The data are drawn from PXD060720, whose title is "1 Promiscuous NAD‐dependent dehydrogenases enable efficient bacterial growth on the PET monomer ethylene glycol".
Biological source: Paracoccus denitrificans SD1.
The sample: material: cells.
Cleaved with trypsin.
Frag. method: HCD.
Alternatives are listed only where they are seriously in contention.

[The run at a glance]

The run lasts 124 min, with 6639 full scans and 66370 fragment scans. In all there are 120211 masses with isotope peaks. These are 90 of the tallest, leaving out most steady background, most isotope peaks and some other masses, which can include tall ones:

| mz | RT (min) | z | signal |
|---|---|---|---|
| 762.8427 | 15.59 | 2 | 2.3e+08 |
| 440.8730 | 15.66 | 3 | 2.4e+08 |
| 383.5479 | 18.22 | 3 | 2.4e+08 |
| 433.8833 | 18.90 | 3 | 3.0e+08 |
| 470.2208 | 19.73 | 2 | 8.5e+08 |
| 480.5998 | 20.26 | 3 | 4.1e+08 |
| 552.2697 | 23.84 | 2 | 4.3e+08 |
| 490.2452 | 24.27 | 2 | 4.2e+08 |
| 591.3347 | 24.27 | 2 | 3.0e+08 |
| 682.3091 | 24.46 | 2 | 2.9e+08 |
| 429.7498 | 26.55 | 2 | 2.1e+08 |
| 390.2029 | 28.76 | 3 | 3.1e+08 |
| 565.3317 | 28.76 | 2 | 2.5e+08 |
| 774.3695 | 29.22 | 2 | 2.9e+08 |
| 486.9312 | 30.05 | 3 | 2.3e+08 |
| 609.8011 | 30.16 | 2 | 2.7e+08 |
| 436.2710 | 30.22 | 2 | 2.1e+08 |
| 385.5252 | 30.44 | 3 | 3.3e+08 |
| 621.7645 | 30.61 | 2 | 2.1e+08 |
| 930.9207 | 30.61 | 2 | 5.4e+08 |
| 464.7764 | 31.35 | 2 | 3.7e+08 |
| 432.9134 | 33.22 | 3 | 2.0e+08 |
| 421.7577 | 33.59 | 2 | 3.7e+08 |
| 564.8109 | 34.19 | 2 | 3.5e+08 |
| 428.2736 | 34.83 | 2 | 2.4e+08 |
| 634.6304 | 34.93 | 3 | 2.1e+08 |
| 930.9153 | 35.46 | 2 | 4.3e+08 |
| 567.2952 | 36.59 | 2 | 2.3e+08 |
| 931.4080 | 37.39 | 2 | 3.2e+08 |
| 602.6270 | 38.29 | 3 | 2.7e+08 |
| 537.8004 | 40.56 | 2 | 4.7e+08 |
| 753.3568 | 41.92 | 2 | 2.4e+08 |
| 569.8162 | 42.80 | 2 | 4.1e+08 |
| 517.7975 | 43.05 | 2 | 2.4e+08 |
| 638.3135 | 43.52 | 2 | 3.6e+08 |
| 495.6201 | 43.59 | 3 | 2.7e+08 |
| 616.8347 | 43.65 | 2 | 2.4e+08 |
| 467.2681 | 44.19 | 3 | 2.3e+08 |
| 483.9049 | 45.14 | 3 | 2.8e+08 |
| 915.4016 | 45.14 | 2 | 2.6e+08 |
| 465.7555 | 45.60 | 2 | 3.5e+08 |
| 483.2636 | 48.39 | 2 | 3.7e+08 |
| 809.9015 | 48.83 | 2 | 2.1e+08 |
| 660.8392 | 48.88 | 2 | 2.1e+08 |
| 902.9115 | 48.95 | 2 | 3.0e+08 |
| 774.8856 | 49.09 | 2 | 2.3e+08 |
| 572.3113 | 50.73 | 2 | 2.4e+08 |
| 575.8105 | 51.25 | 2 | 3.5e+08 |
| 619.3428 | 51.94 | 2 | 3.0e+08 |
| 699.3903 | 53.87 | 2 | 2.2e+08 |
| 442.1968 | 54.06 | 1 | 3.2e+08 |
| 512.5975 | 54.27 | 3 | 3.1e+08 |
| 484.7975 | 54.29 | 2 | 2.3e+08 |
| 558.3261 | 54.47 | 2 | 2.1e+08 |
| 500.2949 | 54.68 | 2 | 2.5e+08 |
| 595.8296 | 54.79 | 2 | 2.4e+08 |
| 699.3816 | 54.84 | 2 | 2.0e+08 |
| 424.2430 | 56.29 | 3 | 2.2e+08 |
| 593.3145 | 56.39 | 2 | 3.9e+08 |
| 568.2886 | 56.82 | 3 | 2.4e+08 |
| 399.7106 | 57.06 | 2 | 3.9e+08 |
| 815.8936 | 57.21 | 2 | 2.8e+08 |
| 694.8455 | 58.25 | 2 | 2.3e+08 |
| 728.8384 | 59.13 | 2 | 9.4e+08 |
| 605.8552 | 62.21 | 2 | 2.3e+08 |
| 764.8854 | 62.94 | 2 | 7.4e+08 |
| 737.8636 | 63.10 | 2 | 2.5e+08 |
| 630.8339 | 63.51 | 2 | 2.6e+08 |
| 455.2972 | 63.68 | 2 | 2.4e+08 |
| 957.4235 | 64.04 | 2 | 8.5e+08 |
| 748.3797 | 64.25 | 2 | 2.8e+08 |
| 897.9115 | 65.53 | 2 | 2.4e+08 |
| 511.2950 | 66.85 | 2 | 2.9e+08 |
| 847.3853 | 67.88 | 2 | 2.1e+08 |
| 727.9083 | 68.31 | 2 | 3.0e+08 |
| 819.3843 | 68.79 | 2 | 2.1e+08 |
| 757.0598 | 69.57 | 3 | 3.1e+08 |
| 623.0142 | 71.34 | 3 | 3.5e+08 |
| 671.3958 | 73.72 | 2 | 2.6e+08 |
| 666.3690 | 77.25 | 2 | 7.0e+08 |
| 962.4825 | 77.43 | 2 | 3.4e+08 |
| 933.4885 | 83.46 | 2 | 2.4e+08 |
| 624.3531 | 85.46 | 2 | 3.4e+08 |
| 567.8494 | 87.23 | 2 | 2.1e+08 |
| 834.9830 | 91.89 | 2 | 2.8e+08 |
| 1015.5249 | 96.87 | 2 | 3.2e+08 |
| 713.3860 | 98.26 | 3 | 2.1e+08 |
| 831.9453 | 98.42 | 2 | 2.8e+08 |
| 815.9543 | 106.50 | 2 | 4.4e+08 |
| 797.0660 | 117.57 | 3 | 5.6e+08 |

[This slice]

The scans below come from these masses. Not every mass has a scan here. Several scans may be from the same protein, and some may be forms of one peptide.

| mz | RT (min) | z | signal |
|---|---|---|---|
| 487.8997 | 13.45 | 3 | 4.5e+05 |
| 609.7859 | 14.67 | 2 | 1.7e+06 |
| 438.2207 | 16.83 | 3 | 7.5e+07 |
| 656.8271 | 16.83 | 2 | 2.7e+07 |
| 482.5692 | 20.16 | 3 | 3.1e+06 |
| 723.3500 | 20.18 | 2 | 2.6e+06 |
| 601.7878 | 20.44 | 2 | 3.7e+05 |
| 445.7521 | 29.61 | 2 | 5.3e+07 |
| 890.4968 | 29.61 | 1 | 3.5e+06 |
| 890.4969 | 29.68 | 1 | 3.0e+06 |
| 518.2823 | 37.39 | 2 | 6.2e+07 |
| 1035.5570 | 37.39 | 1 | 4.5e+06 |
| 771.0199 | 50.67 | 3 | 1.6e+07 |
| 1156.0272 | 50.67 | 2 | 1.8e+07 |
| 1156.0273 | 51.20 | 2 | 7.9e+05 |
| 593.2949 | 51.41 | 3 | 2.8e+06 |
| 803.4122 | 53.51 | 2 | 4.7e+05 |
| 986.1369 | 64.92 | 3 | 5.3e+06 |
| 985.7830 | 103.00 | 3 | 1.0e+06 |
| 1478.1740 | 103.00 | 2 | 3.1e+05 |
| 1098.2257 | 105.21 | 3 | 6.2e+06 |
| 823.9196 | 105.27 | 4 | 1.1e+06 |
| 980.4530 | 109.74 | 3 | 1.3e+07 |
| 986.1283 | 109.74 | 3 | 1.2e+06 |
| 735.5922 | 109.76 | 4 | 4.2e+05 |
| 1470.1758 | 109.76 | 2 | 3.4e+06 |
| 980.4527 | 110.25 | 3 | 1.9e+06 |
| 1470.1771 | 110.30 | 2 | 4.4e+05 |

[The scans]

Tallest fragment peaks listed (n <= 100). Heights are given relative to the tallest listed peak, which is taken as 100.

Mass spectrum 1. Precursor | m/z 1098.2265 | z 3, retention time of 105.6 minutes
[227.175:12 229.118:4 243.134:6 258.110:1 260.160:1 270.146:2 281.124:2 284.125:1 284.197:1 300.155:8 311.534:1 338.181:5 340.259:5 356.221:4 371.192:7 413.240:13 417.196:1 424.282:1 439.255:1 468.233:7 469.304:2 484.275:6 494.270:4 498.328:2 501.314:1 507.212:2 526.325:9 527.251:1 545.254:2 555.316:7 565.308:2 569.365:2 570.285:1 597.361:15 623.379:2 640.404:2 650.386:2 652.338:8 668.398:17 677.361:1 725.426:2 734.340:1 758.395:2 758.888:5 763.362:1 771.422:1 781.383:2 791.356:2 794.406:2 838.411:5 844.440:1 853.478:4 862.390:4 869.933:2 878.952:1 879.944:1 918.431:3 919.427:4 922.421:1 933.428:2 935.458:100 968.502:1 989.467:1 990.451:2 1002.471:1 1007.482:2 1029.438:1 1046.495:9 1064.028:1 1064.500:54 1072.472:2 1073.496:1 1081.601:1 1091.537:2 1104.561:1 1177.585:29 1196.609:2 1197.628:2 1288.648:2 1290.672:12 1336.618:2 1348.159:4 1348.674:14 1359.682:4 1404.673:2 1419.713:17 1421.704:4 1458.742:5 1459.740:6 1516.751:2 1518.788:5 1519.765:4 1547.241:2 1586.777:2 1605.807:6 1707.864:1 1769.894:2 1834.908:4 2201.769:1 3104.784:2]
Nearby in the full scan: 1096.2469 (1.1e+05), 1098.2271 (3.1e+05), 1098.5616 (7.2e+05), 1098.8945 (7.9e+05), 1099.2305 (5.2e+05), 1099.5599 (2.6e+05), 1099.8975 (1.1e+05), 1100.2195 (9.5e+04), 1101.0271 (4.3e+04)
What each peak is:
mz,ion
338.181,y2
494.270,y4
565.308,y5
652.338,y6
781.383,y7
838.411,y8
935.458,y9
468.233,y9^2
1064.500,y10
1177.585,y11
1290.672,y12
1419.713,y13
1518.788,y14
1605.807,y15
1834.908,y18
1348.674,y26^2
300.155,b3
413.240,b4
526.325,b5
597.361,b6
668.398,b7
725.426,b8
853.478,b9
968.502,b10
1081.601,b11
1196.609,b12
1359.682,b13
1458.742,b14
763.362,y7-H2O
918.431,y9-NH3
1046.495,y10-H2O
794.406,y15-H2O^2
650.386,b7-H2O
498.328,a5
569.365,a6
640.404,a7
227.175,int. LL
229.118,int. DI
243.134,int. LE
284.125,int. EPG
356.221,int. LEL
417.196,int. TSVE
469.304,int. LELL
507.212,int. DIDY
919.427,y9-NH3 13C
1459.740,b14 13C
Interpretation: GLELLAAGQDIDYVGATSVELIEPGESAGVYR
Match confidence: very high
Runners-up: nothing close

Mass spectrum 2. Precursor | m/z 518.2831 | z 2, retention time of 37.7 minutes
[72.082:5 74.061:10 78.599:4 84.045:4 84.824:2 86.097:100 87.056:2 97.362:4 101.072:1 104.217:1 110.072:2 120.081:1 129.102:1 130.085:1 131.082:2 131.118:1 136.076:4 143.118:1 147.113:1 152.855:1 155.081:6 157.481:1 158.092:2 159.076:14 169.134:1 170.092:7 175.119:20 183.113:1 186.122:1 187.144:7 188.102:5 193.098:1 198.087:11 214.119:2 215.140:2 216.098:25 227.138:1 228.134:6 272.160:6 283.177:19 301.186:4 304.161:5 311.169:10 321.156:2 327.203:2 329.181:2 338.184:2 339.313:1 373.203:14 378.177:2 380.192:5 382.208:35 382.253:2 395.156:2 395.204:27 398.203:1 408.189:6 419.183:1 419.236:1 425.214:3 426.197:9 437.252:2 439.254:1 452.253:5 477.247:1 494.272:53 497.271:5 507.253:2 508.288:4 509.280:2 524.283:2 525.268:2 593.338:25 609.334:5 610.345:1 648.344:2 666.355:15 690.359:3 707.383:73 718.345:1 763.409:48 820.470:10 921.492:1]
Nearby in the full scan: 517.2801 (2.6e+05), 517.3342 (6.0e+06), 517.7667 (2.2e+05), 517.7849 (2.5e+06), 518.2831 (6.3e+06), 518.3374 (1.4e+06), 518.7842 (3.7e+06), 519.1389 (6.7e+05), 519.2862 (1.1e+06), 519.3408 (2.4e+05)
What each peak is:
mz,ion
175.119,y1
338.184,y2
395.204,y3
494.272,y4
593.338,y5
707.383,y6
820.470,y7
216.098,b3
329.181,b4
158.092,y1-NH3
321.156,y2-NH3
378.177,y3-NH3
477.247,y4-NH3
690.359,y6-NH3
452.253,y8-H2O^2
198.087,b3-H2O
311.169,b4-H2O
425.214,b5-H2O
426.197,b5-NH3
524.283,b6-H2O
525.268,b6-NH3
87.056,a2
188.102,a3
301.186,a4
509.280,p-H2O^2
131.082,int. GT-CO
159.076,int. GT
186.122,int. NV-CO
187.144,int. TL-CO
214.119,int. NV
215.140,int. TL
228.134,int. LN
272.160,int. GTL
327.203,int. LNV
72.082,V immonium
74.061,T immonium
86.097,L/I immonium
136.076,Y immonium
Interpretation: GGTLNVVGYR
Match confidence: very high
Runners-up: nothing close

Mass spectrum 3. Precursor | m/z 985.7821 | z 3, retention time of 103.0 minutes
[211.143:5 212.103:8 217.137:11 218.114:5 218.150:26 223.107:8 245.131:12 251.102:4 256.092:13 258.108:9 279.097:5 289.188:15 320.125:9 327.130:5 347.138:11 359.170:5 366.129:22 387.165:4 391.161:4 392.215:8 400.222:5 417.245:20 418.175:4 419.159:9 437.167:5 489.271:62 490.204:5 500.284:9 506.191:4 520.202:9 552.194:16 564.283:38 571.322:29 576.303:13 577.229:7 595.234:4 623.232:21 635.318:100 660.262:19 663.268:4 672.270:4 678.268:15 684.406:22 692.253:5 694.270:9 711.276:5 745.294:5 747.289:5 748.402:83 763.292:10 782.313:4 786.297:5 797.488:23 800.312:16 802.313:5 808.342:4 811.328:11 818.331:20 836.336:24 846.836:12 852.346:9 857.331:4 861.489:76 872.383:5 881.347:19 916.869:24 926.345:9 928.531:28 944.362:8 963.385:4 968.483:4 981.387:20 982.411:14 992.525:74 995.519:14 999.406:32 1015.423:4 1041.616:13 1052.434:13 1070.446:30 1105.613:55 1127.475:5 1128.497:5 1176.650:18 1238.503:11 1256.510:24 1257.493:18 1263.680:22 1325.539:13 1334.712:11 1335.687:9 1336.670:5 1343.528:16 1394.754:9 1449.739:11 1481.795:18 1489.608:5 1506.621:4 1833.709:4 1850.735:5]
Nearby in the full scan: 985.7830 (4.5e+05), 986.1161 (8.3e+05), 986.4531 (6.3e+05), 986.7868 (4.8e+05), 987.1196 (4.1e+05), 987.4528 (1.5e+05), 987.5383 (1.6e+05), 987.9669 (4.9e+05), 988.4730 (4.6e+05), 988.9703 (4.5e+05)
What each peak is:
mz,ion
218.150,y2
289.188,y3
417.245,y4
564.283,y5
635.318,y6
748.402,y7
861.489,y8
992.525,y9
1105.613,y10
1176.650,y11
1263.680,y12
1334.712,y13
1449.739,y14
258.108,b3
520.202,b5
577.229,b6
678.268,b7
836.336,b9
999.406,b10
1070.446,b11
1127.475,b12
1256.510,b13
1343.528,b14
1506.621,b15
1850.735,b19
400.222,y4-NH3
500.284,y5-CH4SO
571.322,y6-CH4SO
684.406,y7-CH4SO
797.488,y8-CH4SO
928.531,y9-CH4SO
1041.616,y10-CH4SO
387.165,b4-H2O
660.262,b7-H2O
747.289,b8-H2O
818.331,b9-H2O
981.387,b10-H2O
1052.434,b11-H2O
1238.503,b13-H2O
1325.539,b14-H2O
808.342,a9
217.137,int. LM-CO
223.107,int. SY-CO
245.131,int. LM
251.102,int. SY
279.097,int. YD
320.125,int. GFD
347.138,int. AM[+15.9949]Q
366.129,int. SYD
391.161,int. AGFD
418.175,int. AM[+15.9949]QA
437.167,int. GESY
Interpretation: EAGFDGTSAYAGESYDASALMLLAM[+15.9949]QAAK
Match confidence: very high
Runners-up: nothing close

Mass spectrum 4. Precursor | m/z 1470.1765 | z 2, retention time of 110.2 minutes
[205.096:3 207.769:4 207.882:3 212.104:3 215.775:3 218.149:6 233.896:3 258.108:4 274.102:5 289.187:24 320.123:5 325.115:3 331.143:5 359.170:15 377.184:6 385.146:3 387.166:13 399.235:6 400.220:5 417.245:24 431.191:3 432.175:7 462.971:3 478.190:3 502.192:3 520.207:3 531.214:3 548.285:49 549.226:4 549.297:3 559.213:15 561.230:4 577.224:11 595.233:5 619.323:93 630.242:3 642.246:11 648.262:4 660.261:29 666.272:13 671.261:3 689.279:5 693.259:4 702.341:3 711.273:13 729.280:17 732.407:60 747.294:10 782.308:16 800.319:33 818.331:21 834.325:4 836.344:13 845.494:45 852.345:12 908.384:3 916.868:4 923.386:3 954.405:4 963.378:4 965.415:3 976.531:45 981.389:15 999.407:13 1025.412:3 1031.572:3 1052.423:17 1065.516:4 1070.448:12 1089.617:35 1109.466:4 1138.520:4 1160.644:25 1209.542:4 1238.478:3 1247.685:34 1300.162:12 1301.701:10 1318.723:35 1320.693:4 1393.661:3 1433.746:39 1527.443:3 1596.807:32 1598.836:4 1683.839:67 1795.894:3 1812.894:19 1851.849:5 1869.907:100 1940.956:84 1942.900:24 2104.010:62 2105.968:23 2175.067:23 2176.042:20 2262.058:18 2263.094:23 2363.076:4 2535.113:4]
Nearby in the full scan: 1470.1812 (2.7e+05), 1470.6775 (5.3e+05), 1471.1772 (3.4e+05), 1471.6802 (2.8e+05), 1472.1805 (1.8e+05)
Against scan 3, this peptide measures about 15.99 Da lighter. Recurring here: that scan's b5, b6, b9, b10, b11, y2, y3 and y4. Shifted by that mass: scan 3's y5 to 548.285, y6 to 619.323, y7 to 732.407, y8 to 845.494, y9 to 976.531.
What each peak is:
mz,ion
218.149,y2
289.187,y3
417.245,y4
548.285,y5
619.323,y6
732.407,y7
845.494,y8
976.531,y9
1089.617,y10
1160.644,y11
1247.685,y12
1318.723,y13
1433.746,y14
1596.807,y15
1683.839,y16
1812.894,y17
1869.907,y18
1940.956,y19
2104.010,y20
2175.067,y21
2262.058,y22
258.108,b3
520.207,b5
577.224,b6
836.344,b9
999.407,b10
1070.448,b11
399.235,y4-H2O
400.220,y4-NH3
1301.701,y13-NH3
387.166,b4-H2O
502.192,b5-H2O
559.213,b6-H2O
660.261,b7-H2O
747.294,b8-H2O
818.331,b9-H2O
981.389,b10-H2O
1052.423,b11-H2O
549.226,a6
205.096,int. GF
274.102,int. DGT
320.123,int. GFD
331.143,int. AMQ
Interpretation: EAGFDGTSAYAGESYDASALMLLAMQAAK
Match confidence: very high
Runners-up: nothing close

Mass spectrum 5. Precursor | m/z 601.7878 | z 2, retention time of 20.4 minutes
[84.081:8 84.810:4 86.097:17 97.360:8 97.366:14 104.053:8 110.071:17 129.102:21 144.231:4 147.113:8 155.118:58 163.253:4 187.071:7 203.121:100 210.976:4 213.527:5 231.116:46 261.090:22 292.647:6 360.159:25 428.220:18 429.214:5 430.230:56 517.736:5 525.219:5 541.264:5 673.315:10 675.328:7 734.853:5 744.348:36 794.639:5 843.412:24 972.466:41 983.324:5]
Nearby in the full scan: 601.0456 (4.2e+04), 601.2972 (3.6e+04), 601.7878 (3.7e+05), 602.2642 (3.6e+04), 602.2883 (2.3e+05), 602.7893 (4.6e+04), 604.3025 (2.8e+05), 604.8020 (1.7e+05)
What each peak is:
mz,ion
147.113,y1
430.230,y4
673.315,y6
744.348,y7
972.466,y9
231.116,b2
360.159,b3
129.102,y1-H2O
541.264,y5-H2O
203.121,a2
187.071,int. GE
261.090,int. ME
84.081,K-NH3 immonium
104.053,M immonium
Interpretation: VMEVANEPGEK
Match confidence: very high
Runners-up: nothing close

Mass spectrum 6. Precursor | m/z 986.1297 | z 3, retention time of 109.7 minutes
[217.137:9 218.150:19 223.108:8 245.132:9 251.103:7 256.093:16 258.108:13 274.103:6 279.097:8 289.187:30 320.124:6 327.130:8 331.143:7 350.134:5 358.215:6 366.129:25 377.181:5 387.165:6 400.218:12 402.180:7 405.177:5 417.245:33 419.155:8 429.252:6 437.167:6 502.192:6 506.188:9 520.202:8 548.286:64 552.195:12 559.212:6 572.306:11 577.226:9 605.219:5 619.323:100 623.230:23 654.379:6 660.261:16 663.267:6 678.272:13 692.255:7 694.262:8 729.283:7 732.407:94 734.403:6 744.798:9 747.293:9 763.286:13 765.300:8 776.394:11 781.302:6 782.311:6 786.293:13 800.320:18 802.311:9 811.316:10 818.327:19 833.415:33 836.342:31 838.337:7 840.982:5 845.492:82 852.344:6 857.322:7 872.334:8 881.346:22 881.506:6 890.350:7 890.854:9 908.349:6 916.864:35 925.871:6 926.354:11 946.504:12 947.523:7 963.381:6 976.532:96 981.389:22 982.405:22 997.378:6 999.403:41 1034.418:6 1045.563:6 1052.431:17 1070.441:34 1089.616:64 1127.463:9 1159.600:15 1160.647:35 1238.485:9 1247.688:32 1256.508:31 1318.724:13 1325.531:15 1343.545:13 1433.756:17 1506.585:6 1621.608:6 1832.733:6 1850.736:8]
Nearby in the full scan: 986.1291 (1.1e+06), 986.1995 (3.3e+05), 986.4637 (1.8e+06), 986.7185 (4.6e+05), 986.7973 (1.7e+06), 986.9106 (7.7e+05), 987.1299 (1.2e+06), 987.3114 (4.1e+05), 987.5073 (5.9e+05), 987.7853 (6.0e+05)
What each peak is:
mz,ion
218.150,y2
289.187,y3
417.245,y4
548.286,y5
619.323,y6
732.407,y7
845.492,y8
258.108,b3
405.177,b4
520.202,b5
577.226,b6
678.272,b7
765.300,b8
836.342,b9
999.403,b10
1070.441,b11
1127.463,b12
1256.508,b13
1343.545,b14
1850.736,b19
400.218,y4-NH3
387.165,b4-H2O
502.192,b5-H2O
559.212,b6-H2O
660.261,b7-H2O
747.293,b8-H2O
818.327,b9-H2O
981.389,b10-H2O
1052.431,b11-H2O
1238.485,b13-H2O
1325.531,b14-H2O
1832.733,b19-H2O
377.181,a4
223.108,int. SY-CO
251.103,int. SY
256.093,int. DGT-H2O
274.103,int. DGT
279.097,int. YD
320.124,int. GFD
331.143,int. AMQ
350.134,int. YDA
366.129,int. SYD
402.180,int. AMQA
429.252,int. LLAM
437.167,int. GESY
Interpretation: EAGFDGTSAYAGESYDASALM[+15.9949]LLAMQAAK selected as M+1
Match confidence: high
Runners-up: nothing close

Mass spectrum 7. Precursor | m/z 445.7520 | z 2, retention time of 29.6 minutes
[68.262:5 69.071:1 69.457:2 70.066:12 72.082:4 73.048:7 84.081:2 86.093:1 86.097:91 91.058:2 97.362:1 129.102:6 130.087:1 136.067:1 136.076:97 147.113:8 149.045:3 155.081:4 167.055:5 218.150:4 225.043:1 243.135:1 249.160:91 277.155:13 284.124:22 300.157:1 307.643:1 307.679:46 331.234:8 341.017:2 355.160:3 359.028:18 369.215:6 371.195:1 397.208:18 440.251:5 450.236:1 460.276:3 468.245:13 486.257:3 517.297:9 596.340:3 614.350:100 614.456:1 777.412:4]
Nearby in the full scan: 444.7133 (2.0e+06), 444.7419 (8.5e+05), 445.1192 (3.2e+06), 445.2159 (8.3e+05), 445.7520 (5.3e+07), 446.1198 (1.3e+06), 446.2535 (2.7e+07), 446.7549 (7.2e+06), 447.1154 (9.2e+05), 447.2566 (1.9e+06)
What each peak is:
mz,ion
147.113,y1
218.150,y2
331.234,y3
460.276,y4
517.297,y5
614.350,y6
307.679,y6^2
777.412,y7
277.155,b2
129.102,y1-H2O
130.087,y1-NH3
596.340,y6-H2O
249.160,a2
155.081,int. PG
243.135,int. EL
284.124,int. PGE
300.157,int. GEL
371.195,int. GELA
397.208,int. PGEL
468.245,int. PGELA
70.066,P immonium
84.081,K-NH3 immonium
86.097,L/I immonium
136.076,Y immonium
Interpretation: IYPGELAK
Match confidence: very high
Runners-up: nothing close

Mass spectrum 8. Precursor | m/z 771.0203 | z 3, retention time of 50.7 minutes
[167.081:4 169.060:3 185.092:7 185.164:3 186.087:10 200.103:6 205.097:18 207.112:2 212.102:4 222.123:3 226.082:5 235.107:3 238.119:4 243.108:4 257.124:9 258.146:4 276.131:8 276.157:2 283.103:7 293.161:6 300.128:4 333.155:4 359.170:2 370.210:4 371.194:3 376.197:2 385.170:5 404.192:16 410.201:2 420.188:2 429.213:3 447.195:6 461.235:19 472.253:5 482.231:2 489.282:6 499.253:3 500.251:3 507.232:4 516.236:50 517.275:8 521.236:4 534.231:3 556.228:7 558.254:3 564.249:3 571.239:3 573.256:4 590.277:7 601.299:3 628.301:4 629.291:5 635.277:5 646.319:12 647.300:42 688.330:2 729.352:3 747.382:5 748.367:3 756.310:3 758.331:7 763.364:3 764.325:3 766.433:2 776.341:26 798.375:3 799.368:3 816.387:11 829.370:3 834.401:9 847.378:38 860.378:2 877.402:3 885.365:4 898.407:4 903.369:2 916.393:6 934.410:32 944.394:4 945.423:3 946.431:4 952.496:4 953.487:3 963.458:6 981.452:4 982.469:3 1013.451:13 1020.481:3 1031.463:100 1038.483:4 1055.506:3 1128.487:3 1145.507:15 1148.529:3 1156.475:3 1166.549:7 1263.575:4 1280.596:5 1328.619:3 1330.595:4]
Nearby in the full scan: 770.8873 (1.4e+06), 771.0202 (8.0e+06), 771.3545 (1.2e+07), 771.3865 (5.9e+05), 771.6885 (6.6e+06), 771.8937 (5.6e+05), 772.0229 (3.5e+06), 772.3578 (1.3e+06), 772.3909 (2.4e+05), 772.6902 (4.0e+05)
What each peak is:
mz,ion
276.157,y2
461.235,y4
590.277,y5
647.300,y6
776.341,y7
847.378,y8
934.410,y9
1031.463,y10
516.236,y10^2
1145.507,y11
573.256,y11^2
1330.595,y13
205.097,b2
276.131,b3
404.192,b4
517.275,b5
646.319,b6
834.401,b8
1038.483,b10
1166.549,b11
1280.596,b12
258.146,y2-H2O
758.331,y7-H2O
829.370,y8-H2O
916.393,y9-H2O
1013.451,y10-H2O
507.232,y10-H2O^2
1128.487,y11-NH3
564.249,y11-H2O^2
945.423,y18-H2O^2
500.251,b5-NH3
629.291,b6-NH3
729.352,b7-H2O
816.387,b8-H2O
963.458,b9-H2O
1020.481,b10-H2O
1148.529,b11-H2O
376.197,a4
489.282,a5
167.081,int. PS-H2O
185.092,int. PS
186.087,int. GQ
200.103,int. AQ
207.112,int. SF-CO
212.102,int. NP
235.107,int. SF
243.108,int. QN
257.124,int. GAQ
300.128,int. GQN
333.155,int. FGQ
370.210,int. GAQL
371.194,int. QLE
385.170,int. PSAE
420.188,int. SFGQ
447.195,int. FGQN
571.239,int. PSAEGE
Interpretation: FGAQLETSFGQNPSAEGEGQEK
Match confidence: very high
Runners-up: nothing close

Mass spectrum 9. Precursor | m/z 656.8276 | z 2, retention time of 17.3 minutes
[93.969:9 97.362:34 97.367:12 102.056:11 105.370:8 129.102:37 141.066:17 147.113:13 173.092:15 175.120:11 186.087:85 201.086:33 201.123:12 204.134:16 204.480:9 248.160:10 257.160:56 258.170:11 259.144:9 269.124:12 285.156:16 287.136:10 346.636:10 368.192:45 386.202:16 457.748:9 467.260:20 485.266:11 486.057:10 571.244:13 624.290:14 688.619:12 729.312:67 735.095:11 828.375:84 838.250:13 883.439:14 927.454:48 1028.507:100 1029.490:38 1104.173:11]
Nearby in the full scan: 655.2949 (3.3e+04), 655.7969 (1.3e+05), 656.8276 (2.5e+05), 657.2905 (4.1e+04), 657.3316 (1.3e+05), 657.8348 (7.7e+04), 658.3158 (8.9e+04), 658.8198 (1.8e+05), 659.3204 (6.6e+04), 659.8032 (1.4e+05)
What each peak is:
mz,ion
147.113,y1
204.134,y2
571.244,y5
729.312,y7
828.375,y8
927.454,y9
1028.507,y10
186.087,b3
285.156,b4
386.202,b5
485.266,b6
129.102,y1-H2O
368.192,b5-H2O
467.260,b6-H2O
257.160,a4
201.123,int. VT
Interpretation: GGAVTVVSAHDDGK
Match confidence: very high
Runners-up: nothing close

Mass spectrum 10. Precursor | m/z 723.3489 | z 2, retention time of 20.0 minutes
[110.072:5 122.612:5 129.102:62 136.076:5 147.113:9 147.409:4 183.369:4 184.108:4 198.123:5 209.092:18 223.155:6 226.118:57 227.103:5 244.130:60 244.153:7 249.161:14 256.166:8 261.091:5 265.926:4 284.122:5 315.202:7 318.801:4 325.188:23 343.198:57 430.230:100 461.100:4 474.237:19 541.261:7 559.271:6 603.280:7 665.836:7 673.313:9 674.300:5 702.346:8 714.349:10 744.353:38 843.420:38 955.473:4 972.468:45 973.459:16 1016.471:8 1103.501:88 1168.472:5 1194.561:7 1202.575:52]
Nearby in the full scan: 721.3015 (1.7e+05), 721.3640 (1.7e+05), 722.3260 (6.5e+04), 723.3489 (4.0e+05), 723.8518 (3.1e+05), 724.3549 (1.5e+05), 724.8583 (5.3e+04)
Against scan 5, the neutral mass is about 243.12 Da heavier. Recurring here: that scan's y1, y4, y6, y7 and y9. Moved by the same mass: that scan's b2 to 474.237 (b4 here), b3 to 603.280 (b5 here).
What each peak is:
mz,ion
147.113,y1
430.230,y4
559.271,y5
673.313,y6
744.353,y7
843.420,y8
972.468,y9
1103.501,y10
1202.575,y11
665.836,y12^2
244.130,b2
343.198,b3
474.237,b4
603.280,b5
702.346,b6
1016.471,b9
129.102,y1-H2O
541.261,y5-H2O
226.118,b2-H2O
227.103,b2-NH3
325.188,b3-H2O
315.202,a3
714.349,p-H2O^2
261.091,int. ME
284.122,int. EPG
Interpretation: DKVMEVANEPGEK
Match confidence: very high
Runners-up: nothing close

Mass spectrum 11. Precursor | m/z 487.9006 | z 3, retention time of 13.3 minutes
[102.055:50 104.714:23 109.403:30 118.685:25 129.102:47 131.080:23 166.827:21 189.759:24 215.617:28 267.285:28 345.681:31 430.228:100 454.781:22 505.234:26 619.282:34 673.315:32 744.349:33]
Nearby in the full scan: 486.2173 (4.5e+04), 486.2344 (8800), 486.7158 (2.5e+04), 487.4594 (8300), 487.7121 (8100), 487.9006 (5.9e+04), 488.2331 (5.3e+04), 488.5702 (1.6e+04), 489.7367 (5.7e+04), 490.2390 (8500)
Relative to scan 10, the neutral mass is about 16.00 Da heavier. Recurring here: that scan's y4, y6 and y7.
What each peak is:
mz,ion
430.228,y4
215.617,y4^2
673.315,y6
744.349,y7
129.102,y1-H2O
102.055,E immonium
Interpretation: DKVM[+15.9949]EVANEPGEK
Match confidence: high
Runners-up: nothing close

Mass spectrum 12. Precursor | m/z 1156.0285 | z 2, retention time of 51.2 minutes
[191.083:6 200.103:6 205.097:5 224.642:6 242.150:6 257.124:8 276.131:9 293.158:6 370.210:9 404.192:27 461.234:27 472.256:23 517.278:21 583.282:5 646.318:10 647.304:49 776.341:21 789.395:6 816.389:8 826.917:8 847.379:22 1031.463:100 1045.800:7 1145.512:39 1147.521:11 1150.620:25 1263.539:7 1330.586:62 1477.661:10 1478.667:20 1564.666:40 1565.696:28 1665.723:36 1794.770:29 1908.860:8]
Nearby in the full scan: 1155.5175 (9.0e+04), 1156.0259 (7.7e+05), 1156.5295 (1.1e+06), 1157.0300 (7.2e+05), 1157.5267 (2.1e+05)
Same neutral mass as scan 8, in a different charge state and at about the same time. Recurring here: scan 8's b6, y4, y6, y7, y8, y10, y11 and y13.
What each peak is:
mz,ion
461.234,y4
647.304,y6
776.341,y7
847.379,y8
1031.463,y10
1145.512,y11
1330.586,y13
1477.661,y14
1564.666,y15
1665.723,y16
1794.770,y17
205.097,b2
276.131,b3
404.192,b4
517.278,b5
646.318,b6
816.389,b8-H2O
1147.521,p-NH3^2
200.103,int. AQ
242.150,int. QL
257.124,int. GAQ
370.210,int. GAQL
Interpretation: FGAQLETSFGQNPSAEGEGQEK
Match confidence: very high
Runners-up: nothing close

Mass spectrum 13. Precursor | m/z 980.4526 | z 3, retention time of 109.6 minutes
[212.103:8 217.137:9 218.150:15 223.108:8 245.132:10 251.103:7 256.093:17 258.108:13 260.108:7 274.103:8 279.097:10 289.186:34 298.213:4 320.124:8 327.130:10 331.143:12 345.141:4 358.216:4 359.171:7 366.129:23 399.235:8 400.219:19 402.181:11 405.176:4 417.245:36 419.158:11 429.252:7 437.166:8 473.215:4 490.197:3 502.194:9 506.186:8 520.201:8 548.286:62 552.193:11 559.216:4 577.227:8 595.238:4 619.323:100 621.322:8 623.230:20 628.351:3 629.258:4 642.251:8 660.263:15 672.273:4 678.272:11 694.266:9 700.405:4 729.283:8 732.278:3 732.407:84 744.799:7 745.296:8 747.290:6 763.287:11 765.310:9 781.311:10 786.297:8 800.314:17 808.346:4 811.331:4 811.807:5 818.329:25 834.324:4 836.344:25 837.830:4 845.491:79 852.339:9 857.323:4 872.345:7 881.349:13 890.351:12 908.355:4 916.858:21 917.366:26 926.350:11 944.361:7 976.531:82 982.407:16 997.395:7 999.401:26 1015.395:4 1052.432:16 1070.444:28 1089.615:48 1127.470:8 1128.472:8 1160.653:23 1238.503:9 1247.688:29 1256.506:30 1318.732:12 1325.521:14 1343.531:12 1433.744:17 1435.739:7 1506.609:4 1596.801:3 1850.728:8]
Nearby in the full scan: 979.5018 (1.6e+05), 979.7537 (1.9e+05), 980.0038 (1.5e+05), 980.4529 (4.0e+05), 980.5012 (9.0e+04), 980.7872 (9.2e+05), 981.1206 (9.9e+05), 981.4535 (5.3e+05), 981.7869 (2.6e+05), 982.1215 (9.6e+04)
Same neutral mass as scan 4, in a different charge state. Recurring here: that scan's y8, y9, y10, y11, y12, y13, y14 and y15.
What each peak is:
mz,ion
218.150,y2
289.186,y3
417.245,y4
548.286,y5
619.323,y6
732.407,y7
845.491,y8
976.531,y9
1089.615,y10
1160.653,y11
1247.688,y12
1318.732,y13
1433.744,y14
1596.801,y15
258.108,b3
405.176,b4
520.201,b5
577.227,b6
678.272,b7
765.310,b8
836.344,b9
999.401,b10
1070.444,b11
1127.470,b12
1256.506,b13
1343.531,b14
1506.609,b15
1850.728,b19
399.235,y4-H2O
400.219,y4-NH3
502.194,b5-H2O
559.216,b6-H2O
660.263,b7-H2O
747.290,b8-H2O
818.329,b9-H2O
1052.432,b11-H2O
1238.503,b13-H2O
1325.521,b14-H2O
808.346,a9
217.137,int. LM-CO
223.108,int. SY-CO
245.132,int. LM
251.103,int. SY
256.093,int. DGT-H2O
260.108,int. MQ
274.103,int. DGT
279.097,int. YD
298.213,int. LLA
320.124,int. GFD
331.143,int. AMQ
345.141,int. AGES
358.216,int. LML
366.129,int. SYD
402.181,int. AMQA
429.252,int. ALML
437.166,int. GESY
1128.472,b12 13C
Interpretation: EAGFDGTSAYAGESYDASALMLLAMQAAK
Match confidence: very high
Runners-up: nothing close

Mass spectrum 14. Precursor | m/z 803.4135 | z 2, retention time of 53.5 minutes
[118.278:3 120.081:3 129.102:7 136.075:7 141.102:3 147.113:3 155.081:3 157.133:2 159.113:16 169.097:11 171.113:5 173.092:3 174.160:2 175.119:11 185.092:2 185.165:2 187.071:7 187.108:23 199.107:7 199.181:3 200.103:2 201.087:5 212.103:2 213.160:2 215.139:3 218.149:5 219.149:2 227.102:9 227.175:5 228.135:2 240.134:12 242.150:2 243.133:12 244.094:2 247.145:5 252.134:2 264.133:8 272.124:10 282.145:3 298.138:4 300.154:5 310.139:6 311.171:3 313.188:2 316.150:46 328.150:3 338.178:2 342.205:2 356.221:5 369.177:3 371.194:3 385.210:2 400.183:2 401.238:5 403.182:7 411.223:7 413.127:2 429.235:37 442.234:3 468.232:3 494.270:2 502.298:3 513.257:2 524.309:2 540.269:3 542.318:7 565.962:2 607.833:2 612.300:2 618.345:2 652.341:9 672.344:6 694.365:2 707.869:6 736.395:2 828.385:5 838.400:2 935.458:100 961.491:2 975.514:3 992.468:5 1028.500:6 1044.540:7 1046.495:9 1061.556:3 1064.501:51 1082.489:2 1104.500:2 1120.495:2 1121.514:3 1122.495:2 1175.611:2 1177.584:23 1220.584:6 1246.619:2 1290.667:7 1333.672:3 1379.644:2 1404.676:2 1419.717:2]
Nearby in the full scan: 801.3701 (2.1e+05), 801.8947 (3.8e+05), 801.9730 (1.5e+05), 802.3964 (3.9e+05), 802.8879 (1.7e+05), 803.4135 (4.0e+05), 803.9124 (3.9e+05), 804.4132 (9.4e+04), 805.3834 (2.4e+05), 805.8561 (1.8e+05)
Against scan 1, the neutral mass is about 1686.85 Da lighter. The peaks in common include that scan's y6, y8, y9, y9^2, y10, y11, y12 and y13.
What each peak is:
mz,ion
175.119,y1
338.178,y2
494.270,y4
652.341,y6
838.400,y8
935.458,y9
468.232,y9^2
1064.501,y10
1177.584,y11
1290.667,y12
1419.717,y13
187.108,b2
316.150,b3
429.235,b4
542.318,b5
1046.495,y10-H2O
169.097,b2-H2O
298.138,b3-H2O
411.223,b4-H2O
524.309,b5-H2O
159.113,a2
401.238,a4
155.081,int. PG
187.071,int. GE
199.107,int. EP-CO
199.181,int. LI-CO
215.139,int. EL-CO
227.102,int. EP
227.175,int. LI
228.135,int. AGV
243.133,int. EL
342.205,int. VEL
136.075,Y immonium
Interpretation: SVELIEPGESAGVYR
Match confidence: high
Runners-up: nothing close

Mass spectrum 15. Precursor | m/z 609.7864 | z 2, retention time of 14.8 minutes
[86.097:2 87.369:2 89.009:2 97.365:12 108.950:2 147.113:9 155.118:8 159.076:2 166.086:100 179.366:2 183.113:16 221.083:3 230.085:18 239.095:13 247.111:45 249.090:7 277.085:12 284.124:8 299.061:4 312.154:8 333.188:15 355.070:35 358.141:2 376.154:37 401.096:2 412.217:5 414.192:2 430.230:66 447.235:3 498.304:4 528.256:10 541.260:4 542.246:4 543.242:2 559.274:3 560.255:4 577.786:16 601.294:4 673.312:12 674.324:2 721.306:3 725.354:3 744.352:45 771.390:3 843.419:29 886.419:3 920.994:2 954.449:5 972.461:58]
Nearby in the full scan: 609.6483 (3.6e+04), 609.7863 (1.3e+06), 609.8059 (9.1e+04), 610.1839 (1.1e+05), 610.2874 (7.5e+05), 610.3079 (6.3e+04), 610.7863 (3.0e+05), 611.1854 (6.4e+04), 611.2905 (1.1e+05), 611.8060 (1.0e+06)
Against scan 5, the neutral mass is about 16.00 Da heavier. Recurring here: that scan's y1, y4, y6, y7 and y9. Shifted by that mass: that scan's b2 to 247.111, b3 to 376.154.
What each peak is:
mz,ion
147.113,y1
430.230,y4
559.274,y5
673.312,y6
744.352,y7
843.419,y8
972.461,y9
560.255,y10^2
247.111,b2
376.154,b3
412.217,y4-H2O
541.260,y5-H2O
542.246,y5-NH3
954.449,y9-H2O
183.113,b2-CH4SO
312.154,b3-CH4SO
358.141,b3-H2O
528.256,b5-H2O
577.786,p-CH4SO^2
249.090,int. M[+15.9949]E-CO
277.085,int. M[+15.9949]E
284.124,int. EPG
Interpretation: VM[+15.9949]EVANEPGEK
Match confidence: very high
Runners-up: nothing close

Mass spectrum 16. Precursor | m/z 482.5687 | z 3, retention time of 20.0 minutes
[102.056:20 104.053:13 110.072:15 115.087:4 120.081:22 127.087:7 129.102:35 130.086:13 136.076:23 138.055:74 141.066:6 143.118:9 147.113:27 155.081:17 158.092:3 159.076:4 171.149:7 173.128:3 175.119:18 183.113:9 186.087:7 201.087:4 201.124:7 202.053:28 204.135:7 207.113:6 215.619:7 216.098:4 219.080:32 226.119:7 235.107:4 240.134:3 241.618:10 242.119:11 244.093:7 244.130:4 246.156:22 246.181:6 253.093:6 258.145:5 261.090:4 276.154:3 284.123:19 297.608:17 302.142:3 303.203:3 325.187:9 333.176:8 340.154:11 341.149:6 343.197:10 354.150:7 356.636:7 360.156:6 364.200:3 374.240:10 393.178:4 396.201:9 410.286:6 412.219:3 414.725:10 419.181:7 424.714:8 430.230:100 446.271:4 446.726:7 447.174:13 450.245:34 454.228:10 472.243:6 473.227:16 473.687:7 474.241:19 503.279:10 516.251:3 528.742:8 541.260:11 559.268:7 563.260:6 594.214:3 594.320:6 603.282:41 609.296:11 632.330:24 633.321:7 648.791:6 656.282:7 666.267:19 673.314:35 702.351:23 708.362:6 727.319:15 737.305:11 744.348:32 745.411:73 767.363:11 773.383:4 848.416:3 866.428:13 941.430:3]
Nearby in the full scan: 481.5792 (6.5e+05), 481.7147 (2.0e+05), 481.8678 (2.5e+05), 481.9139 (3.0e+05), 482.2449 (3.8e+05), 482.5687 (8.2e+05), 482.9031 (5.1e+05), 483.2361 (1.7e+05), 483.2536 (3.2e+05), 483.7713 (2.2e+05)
Same neutral mass as scan 10, in a different charge state and at about the same time. Shared peaks include that scan's b4, b5, b6, y1, y4, y5, y6 and y7.
What each peak is:
mz,ion
147.113,y1
276.154,y2
333.176,y3
430.230,y4
215.619,y4^2
559.268,y5
673.314,y6
744.348,y7
244.130,b2
343.197,b3
474.241,b4
603.282,b5
302.142,b5^2
702.351,b6
773.383,b7
129.102,y1-H2O
130.086,y1-NH3
258.145,y2-H2O
412.219,y4-H2O
541.260,y5-H2O
656.282,y6-NH3
727.319,y7-NH3
226.119,b2-H2O
325.187,b3-H2O
284.123,int. EPG
360.156,int. VME
102.056,E immonium
104.053,M immonium
Interpretation: DKVMEVANEPGEK
Match confidence: very high
Runners-up: nothing close

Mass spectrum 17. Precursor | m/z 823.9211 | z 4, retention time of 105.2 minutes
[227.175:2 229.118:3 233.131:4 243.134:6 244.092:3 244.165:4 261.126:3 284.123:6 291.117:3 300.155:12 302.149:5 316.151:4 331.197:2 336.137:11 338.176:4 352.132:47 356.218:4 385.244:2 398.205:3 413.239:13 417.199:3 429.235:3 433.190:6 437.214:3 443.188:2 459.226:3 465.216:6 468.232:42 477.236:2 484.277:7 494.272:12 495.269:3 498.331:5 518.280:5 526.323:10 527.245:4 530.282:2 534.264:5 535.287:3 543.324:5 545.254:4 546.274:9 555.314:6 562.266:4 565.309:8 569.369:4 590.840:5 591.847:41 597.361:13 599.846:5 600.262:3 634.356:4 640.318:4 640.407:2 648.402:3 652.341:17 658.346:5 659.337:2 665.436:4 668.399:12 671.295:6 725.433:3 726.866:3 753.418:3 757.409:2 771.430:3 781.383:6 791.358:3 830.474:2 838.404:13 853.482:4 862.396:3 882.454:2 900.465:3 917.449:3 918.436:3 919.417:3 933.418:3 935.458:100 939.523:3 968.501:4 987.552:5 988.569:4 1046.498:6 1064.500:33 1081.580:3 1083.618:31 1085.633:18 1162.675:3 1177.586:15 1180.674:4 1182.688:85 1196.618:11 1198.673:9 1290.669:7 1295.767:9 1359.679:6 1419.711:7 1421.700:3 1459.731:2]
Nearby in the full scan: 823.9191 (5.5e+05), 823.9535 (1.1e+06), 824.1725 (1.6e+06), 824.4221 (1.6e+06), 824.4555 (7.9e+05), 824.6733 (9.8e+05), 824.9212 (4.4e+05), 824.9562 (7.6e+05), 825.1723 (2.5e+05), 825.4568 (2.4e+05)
The same neutral mass as scan 1, in a different charge state and at about the same time. Shared peaks include scan 1's y7, y8, y9, y9^2, y10, y11, y12 and y13.
What each peak is:
mz,ion
494.272,y4
565.309,y5
652.341,y6
781.383,y7
838.404,y8
935.458,y9
468.232,y9^2
1064.500,y10
1177.586,y11
1290.669,y12
1419.711,y13
300.155,b3
413.239,b4
526.323,b5
597.361,b6
668.399,b7
853.482,b9
968.501,b10
1081.580,b11
1196.618,b12
1359.679,b13
917.449,y9-H2O
918.436,y9-NH3
459.226,y9-H2O^2
1046.498,y10-H2O
385.244,a4
498.331,a5
569.369,a6
640.407,a7
227.175,int. LL
229.118,int. DI
243.134,int. LE
244.092,int. QD
284.123,int. EPG
316.151,int. SVE
356.218,int. LEL
417.199,int. TSVE
429.235,int. SVEL
Interpretation: GLELLAAGQDIDYVGATSVELIEPGESAGVYR
Match confidence: very high
Runners-up: nothing close
Looks chimeric with: GFM[+15.9949]LPPGLAIVGFSPK (2+), giving y2 244.165, y3 331.197, b3 352.132, b4 465.216, y5 535.287, b5 562.266, y6 634.356, b9 900.465, y11 1085.633, y12 1182.688, y13 1295.767

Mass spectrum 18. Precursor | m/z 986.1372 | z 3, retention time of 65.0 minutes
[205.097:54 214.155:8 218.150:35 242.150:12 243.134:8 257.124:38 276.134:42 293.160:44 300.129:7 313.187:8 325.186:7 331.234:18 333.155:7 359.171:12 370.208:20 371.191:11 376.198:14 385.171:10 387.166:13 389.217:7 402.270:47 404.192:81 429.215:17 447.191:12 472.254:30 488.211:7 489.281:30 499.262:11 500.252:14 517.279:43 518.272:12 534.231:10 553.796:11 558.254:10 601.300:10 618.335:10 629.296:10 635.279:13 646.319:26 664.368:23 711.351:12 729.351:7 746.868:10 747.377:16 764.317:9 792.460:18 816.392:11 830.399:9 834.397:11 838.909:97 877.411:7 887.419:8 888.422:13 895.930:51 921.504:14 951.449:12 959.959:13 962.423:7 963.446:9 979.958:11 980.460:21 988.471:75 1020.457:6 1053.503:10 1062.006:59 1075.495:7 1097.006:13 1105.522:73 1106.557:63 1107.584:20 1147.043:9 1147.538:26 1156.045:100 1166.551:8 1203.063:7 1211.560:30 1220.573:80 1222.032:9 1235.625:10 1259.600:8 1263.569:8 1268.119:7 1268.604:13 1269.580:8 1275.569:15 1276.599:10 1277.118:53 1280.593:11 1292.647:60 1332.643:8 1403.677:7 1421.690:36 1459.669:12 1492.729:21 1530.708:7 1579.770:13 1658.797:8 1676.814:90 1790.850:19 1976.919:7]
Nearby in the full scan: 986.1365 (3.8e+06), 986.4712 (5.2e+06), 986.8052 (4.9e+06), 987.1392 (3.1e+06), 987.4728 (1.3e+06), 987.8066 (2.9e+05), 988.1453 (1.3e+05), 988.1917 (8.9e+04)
Relative to scan 12, the neutral mass is about 645.35 Da heavier. Shared peaks include scan 12's b2, b3, b4, b5 and b6. Shifted by that mass: scan 12's y6 to 1292.647 (y12 here), y7 to 1421.690 (y13 here), y8 to 1492.729 (y14 here), y10 to 1676.814 (y16 here), y11 to 1790.850 (y17 here).
What each peak is:
mz,ion
218.150,y2
331.234,y3
402.270,y4
664.368,y6
792.460,y7
921.504,y8
553.796,y10^2
1235.625,y11
1292.647,y12
1421.690,y13
711.351,y13^2
1492.729,y14
746.868,y14^2
1579.770,y15
1676.814,y16
838.909,y16^2
1790.850,y17
895.930,y17^2
959.959,y18^2
988.471,y19^2
1062.006,y20^2
1105.522,y21^2
1156.045,y22^2
1277.118,y24^2
205.097,b2
276.134,b3
404.192,b4
517.279,b5
646.319,b6
834.397,b8
1166.551,b11
1280.593,b12
1403.677,y13-H2O
1658.797,y16-H2O
830.399,y16-NH3^2
887.419,y17-NH3^2
951.449,y18-NH3^2
979.958,y19-NH3^2
1097.006,y21-NH3^2
1147.538,y22-NH3^2
1268.604,y24-NH3^2
387.166,b4-NH3
499.262,b5-H2O
500.252,b5-NH3
629.296,b6-NH3
729.351,b7-H2O
816.392,b8-H2O
1263.569,b12-NH3
1211.560,b23-H2O^2
376.198,a4
489.281,a5
980.460,p-NH3^3
214.155,int. QL-CO
242.150,int. QL
243.134,int. LE
257.124,int. GAQ
300.129,int. GQN
313.187,int. AQL
333.155,int. FGQ
370.208,int. GAQL
371.191,int. QLE
385.171,int. PSAE
Interpretation: FGAQLETSFGQNPSAEGEGQEKFDALAK
Match confidence: very high
Runners-up: nothing close

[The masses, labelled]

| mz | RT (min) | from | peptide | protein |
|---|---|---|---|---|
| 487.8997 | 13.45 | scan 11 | DKVM[+15.9949]EVANEPGEK | Amino acid/amide ABC transporter substrate-binding protein, HAAT family (A1B904) |
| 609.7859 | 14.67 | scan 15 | VM[+15.9949]EVANEPGEK | Amino acid/amide ABC transporter substrate-binding protein, HAAT family (A1B904) |
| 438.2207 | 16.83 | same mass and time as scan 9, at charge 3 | GGAVTVVSAHDDGK | Amino acid/amide ABC transporter substrate-binding protein, HAAT family (A1B904) |
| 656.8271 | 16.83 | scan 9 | GGAVTVVSAHDDGK | Amino acid/amide ABC transporter substrate-binding protein, HAAT family (A1B904) |
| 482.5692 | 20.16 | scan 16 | DKVMEVANEPGEK | Amino acid/amide ABC transporter substrate-binding protein, HAAT family (A1B904) |
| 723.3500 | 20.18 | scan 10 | DKVMEVANEPGEK | Amino acid/amide ABC transporter substrate-binding protein, HAAT family (A1B904) |
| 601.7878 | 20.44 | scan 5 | VMEVANEPGEK | Amino acid/amide ABC transporter substrate-binding protein, HAAT family (A1B904) |
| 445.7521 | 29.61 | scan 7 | IYPGELAK | Amino acid/amide ABC transporter substrate-binding protein, HAAT family (A1B904) |
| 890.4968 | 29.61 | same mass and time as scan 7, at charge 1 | IYPGELAK | Amino acid/amide ABC transporter substrate-binding protein, HAAT family (A1B904) |
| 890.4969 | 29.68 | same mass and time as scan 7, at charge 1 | IYPGELAK | Amino acid/amide ABC transporter substrate-binding protein, HAAT family (A1B904) |
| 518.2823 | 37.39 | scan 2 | GGTLNVVGYR | Amino acid/amide ABC transporter substrate-binding protein, HAAT family (A1B904) |
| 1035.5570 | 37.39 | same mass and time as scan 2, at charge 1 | GGTLNVVGYR | Amino acid/amide ABC transporter substrate-binding protein, HAAT family (A1B904) |
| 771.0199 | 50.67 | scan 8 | FGAQLETSFGQNPSAEGEGQEK | Amino acid/amide ABC transporter substrate-binding protein, HAAT family (A1B904) |
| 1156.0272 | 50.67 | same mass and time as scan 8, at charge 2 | FGAQLETSFGQNPSAEGEGQEK | Amino acid/amide ABC transporter substrate-binding protein, HAAT family (A1B904) |
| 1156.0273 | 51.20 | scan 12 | FGAQLETSFGQNPSAEGEGQEK | Amino acid/amide ABC transporter substrate-binding protein, HAAT family (A1B904) |
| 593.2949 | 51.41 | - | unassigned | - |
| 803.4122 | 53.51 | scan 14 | SVELIEPGESAGVYR | Amino acid/amide ABC transporter substrate-binding protein, HAAT family (A1B904) |
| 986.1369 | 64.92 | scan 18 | FGAQLETSFGQNPSAEGEGQEKFDALAK | Amino acid/amide ABC transporter substrate-binding protein, HAAT family (A1B904) |
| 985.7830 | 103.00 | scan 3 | EAGFDGTSAYAGESYDASALMLLAM[+15.9949]QAAK | Amino acid/amide ABC transporter substrate-binding protein, HAAT family (A1B904) |
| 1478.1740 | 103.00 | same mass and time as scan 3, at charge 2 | EAGFDGTSAYAGESYDASALMLLAM[+15.9949]QAAK | Amino acid/amide ABC transporter substrate-binding protein, HAAT family (A1B904) |
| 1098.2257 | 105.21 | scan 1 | GLELLAAGQDIDYVGATSVELIEPGESAGVYR | Amino acid/amide ABC transporter substrate-binding protein, HAAT family (A1B904) |
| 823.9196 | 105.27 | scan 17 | GLELLAAGQDIDYVGATSVELIEPGESAGVYR | Amino acid/amide ABC transporter substrate-binding protein, HAAT family (A1B904) |
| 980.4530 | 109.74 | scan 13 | EAGFDGTSAYAGESYDASALMLLAMQAAK | Amino acid/amide ABC transporter substrate-binding protein, HAAT family (A1B904) |
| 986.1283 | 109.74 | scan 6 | EAGFDGTSAYAGESYDASALM[+15.9949]LLAMQAAK selected as M+1 | Amino acid/amide ABC transporter substrate-binding protein, HAAT family (A1B904) |
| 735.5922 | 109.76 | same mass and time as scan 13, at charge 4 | EAGFDGTSAYAGESYDASALMLLAMQAAK | Amino acid/amide ABC transporter substrate-binding protein, HAAT family (A1B904) |
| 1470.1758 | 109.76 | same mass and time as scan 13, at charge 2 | EAGFDGTSAYAGESYDASALMLLAMQAAK | Amino acid/amide ABC transporter substrate-binding protein, HAAT family (A1B904) |
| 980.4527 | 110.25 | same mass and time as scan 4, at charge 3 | EAGFDGTSAYAGESYDASALMLLAMQAAK | Amino acid/amide ABC transporter substrate-binding protein, HAAT family (A1B904) |
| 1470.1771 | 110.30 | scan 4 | EAGFDGTSAYAGESYDASALMLLAMQAAK | Amino acid/amide ABC transporter substrate-binding protein, HAAT family (A1B904) |

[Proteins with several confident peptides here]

- Scans 1, 2, 3, 4, 5, 6, 7, 8, 9, 10, 11, 12, 13, 14, 15, 16, 17 and 18: 10 peptides of Amino acid/amide ABC transporter substrate-binding protein, HAAT family (Pden_3932, A1B904). These scans cover residues 190-203, 262-318, 327-379 and 385-394 of its 394 residues.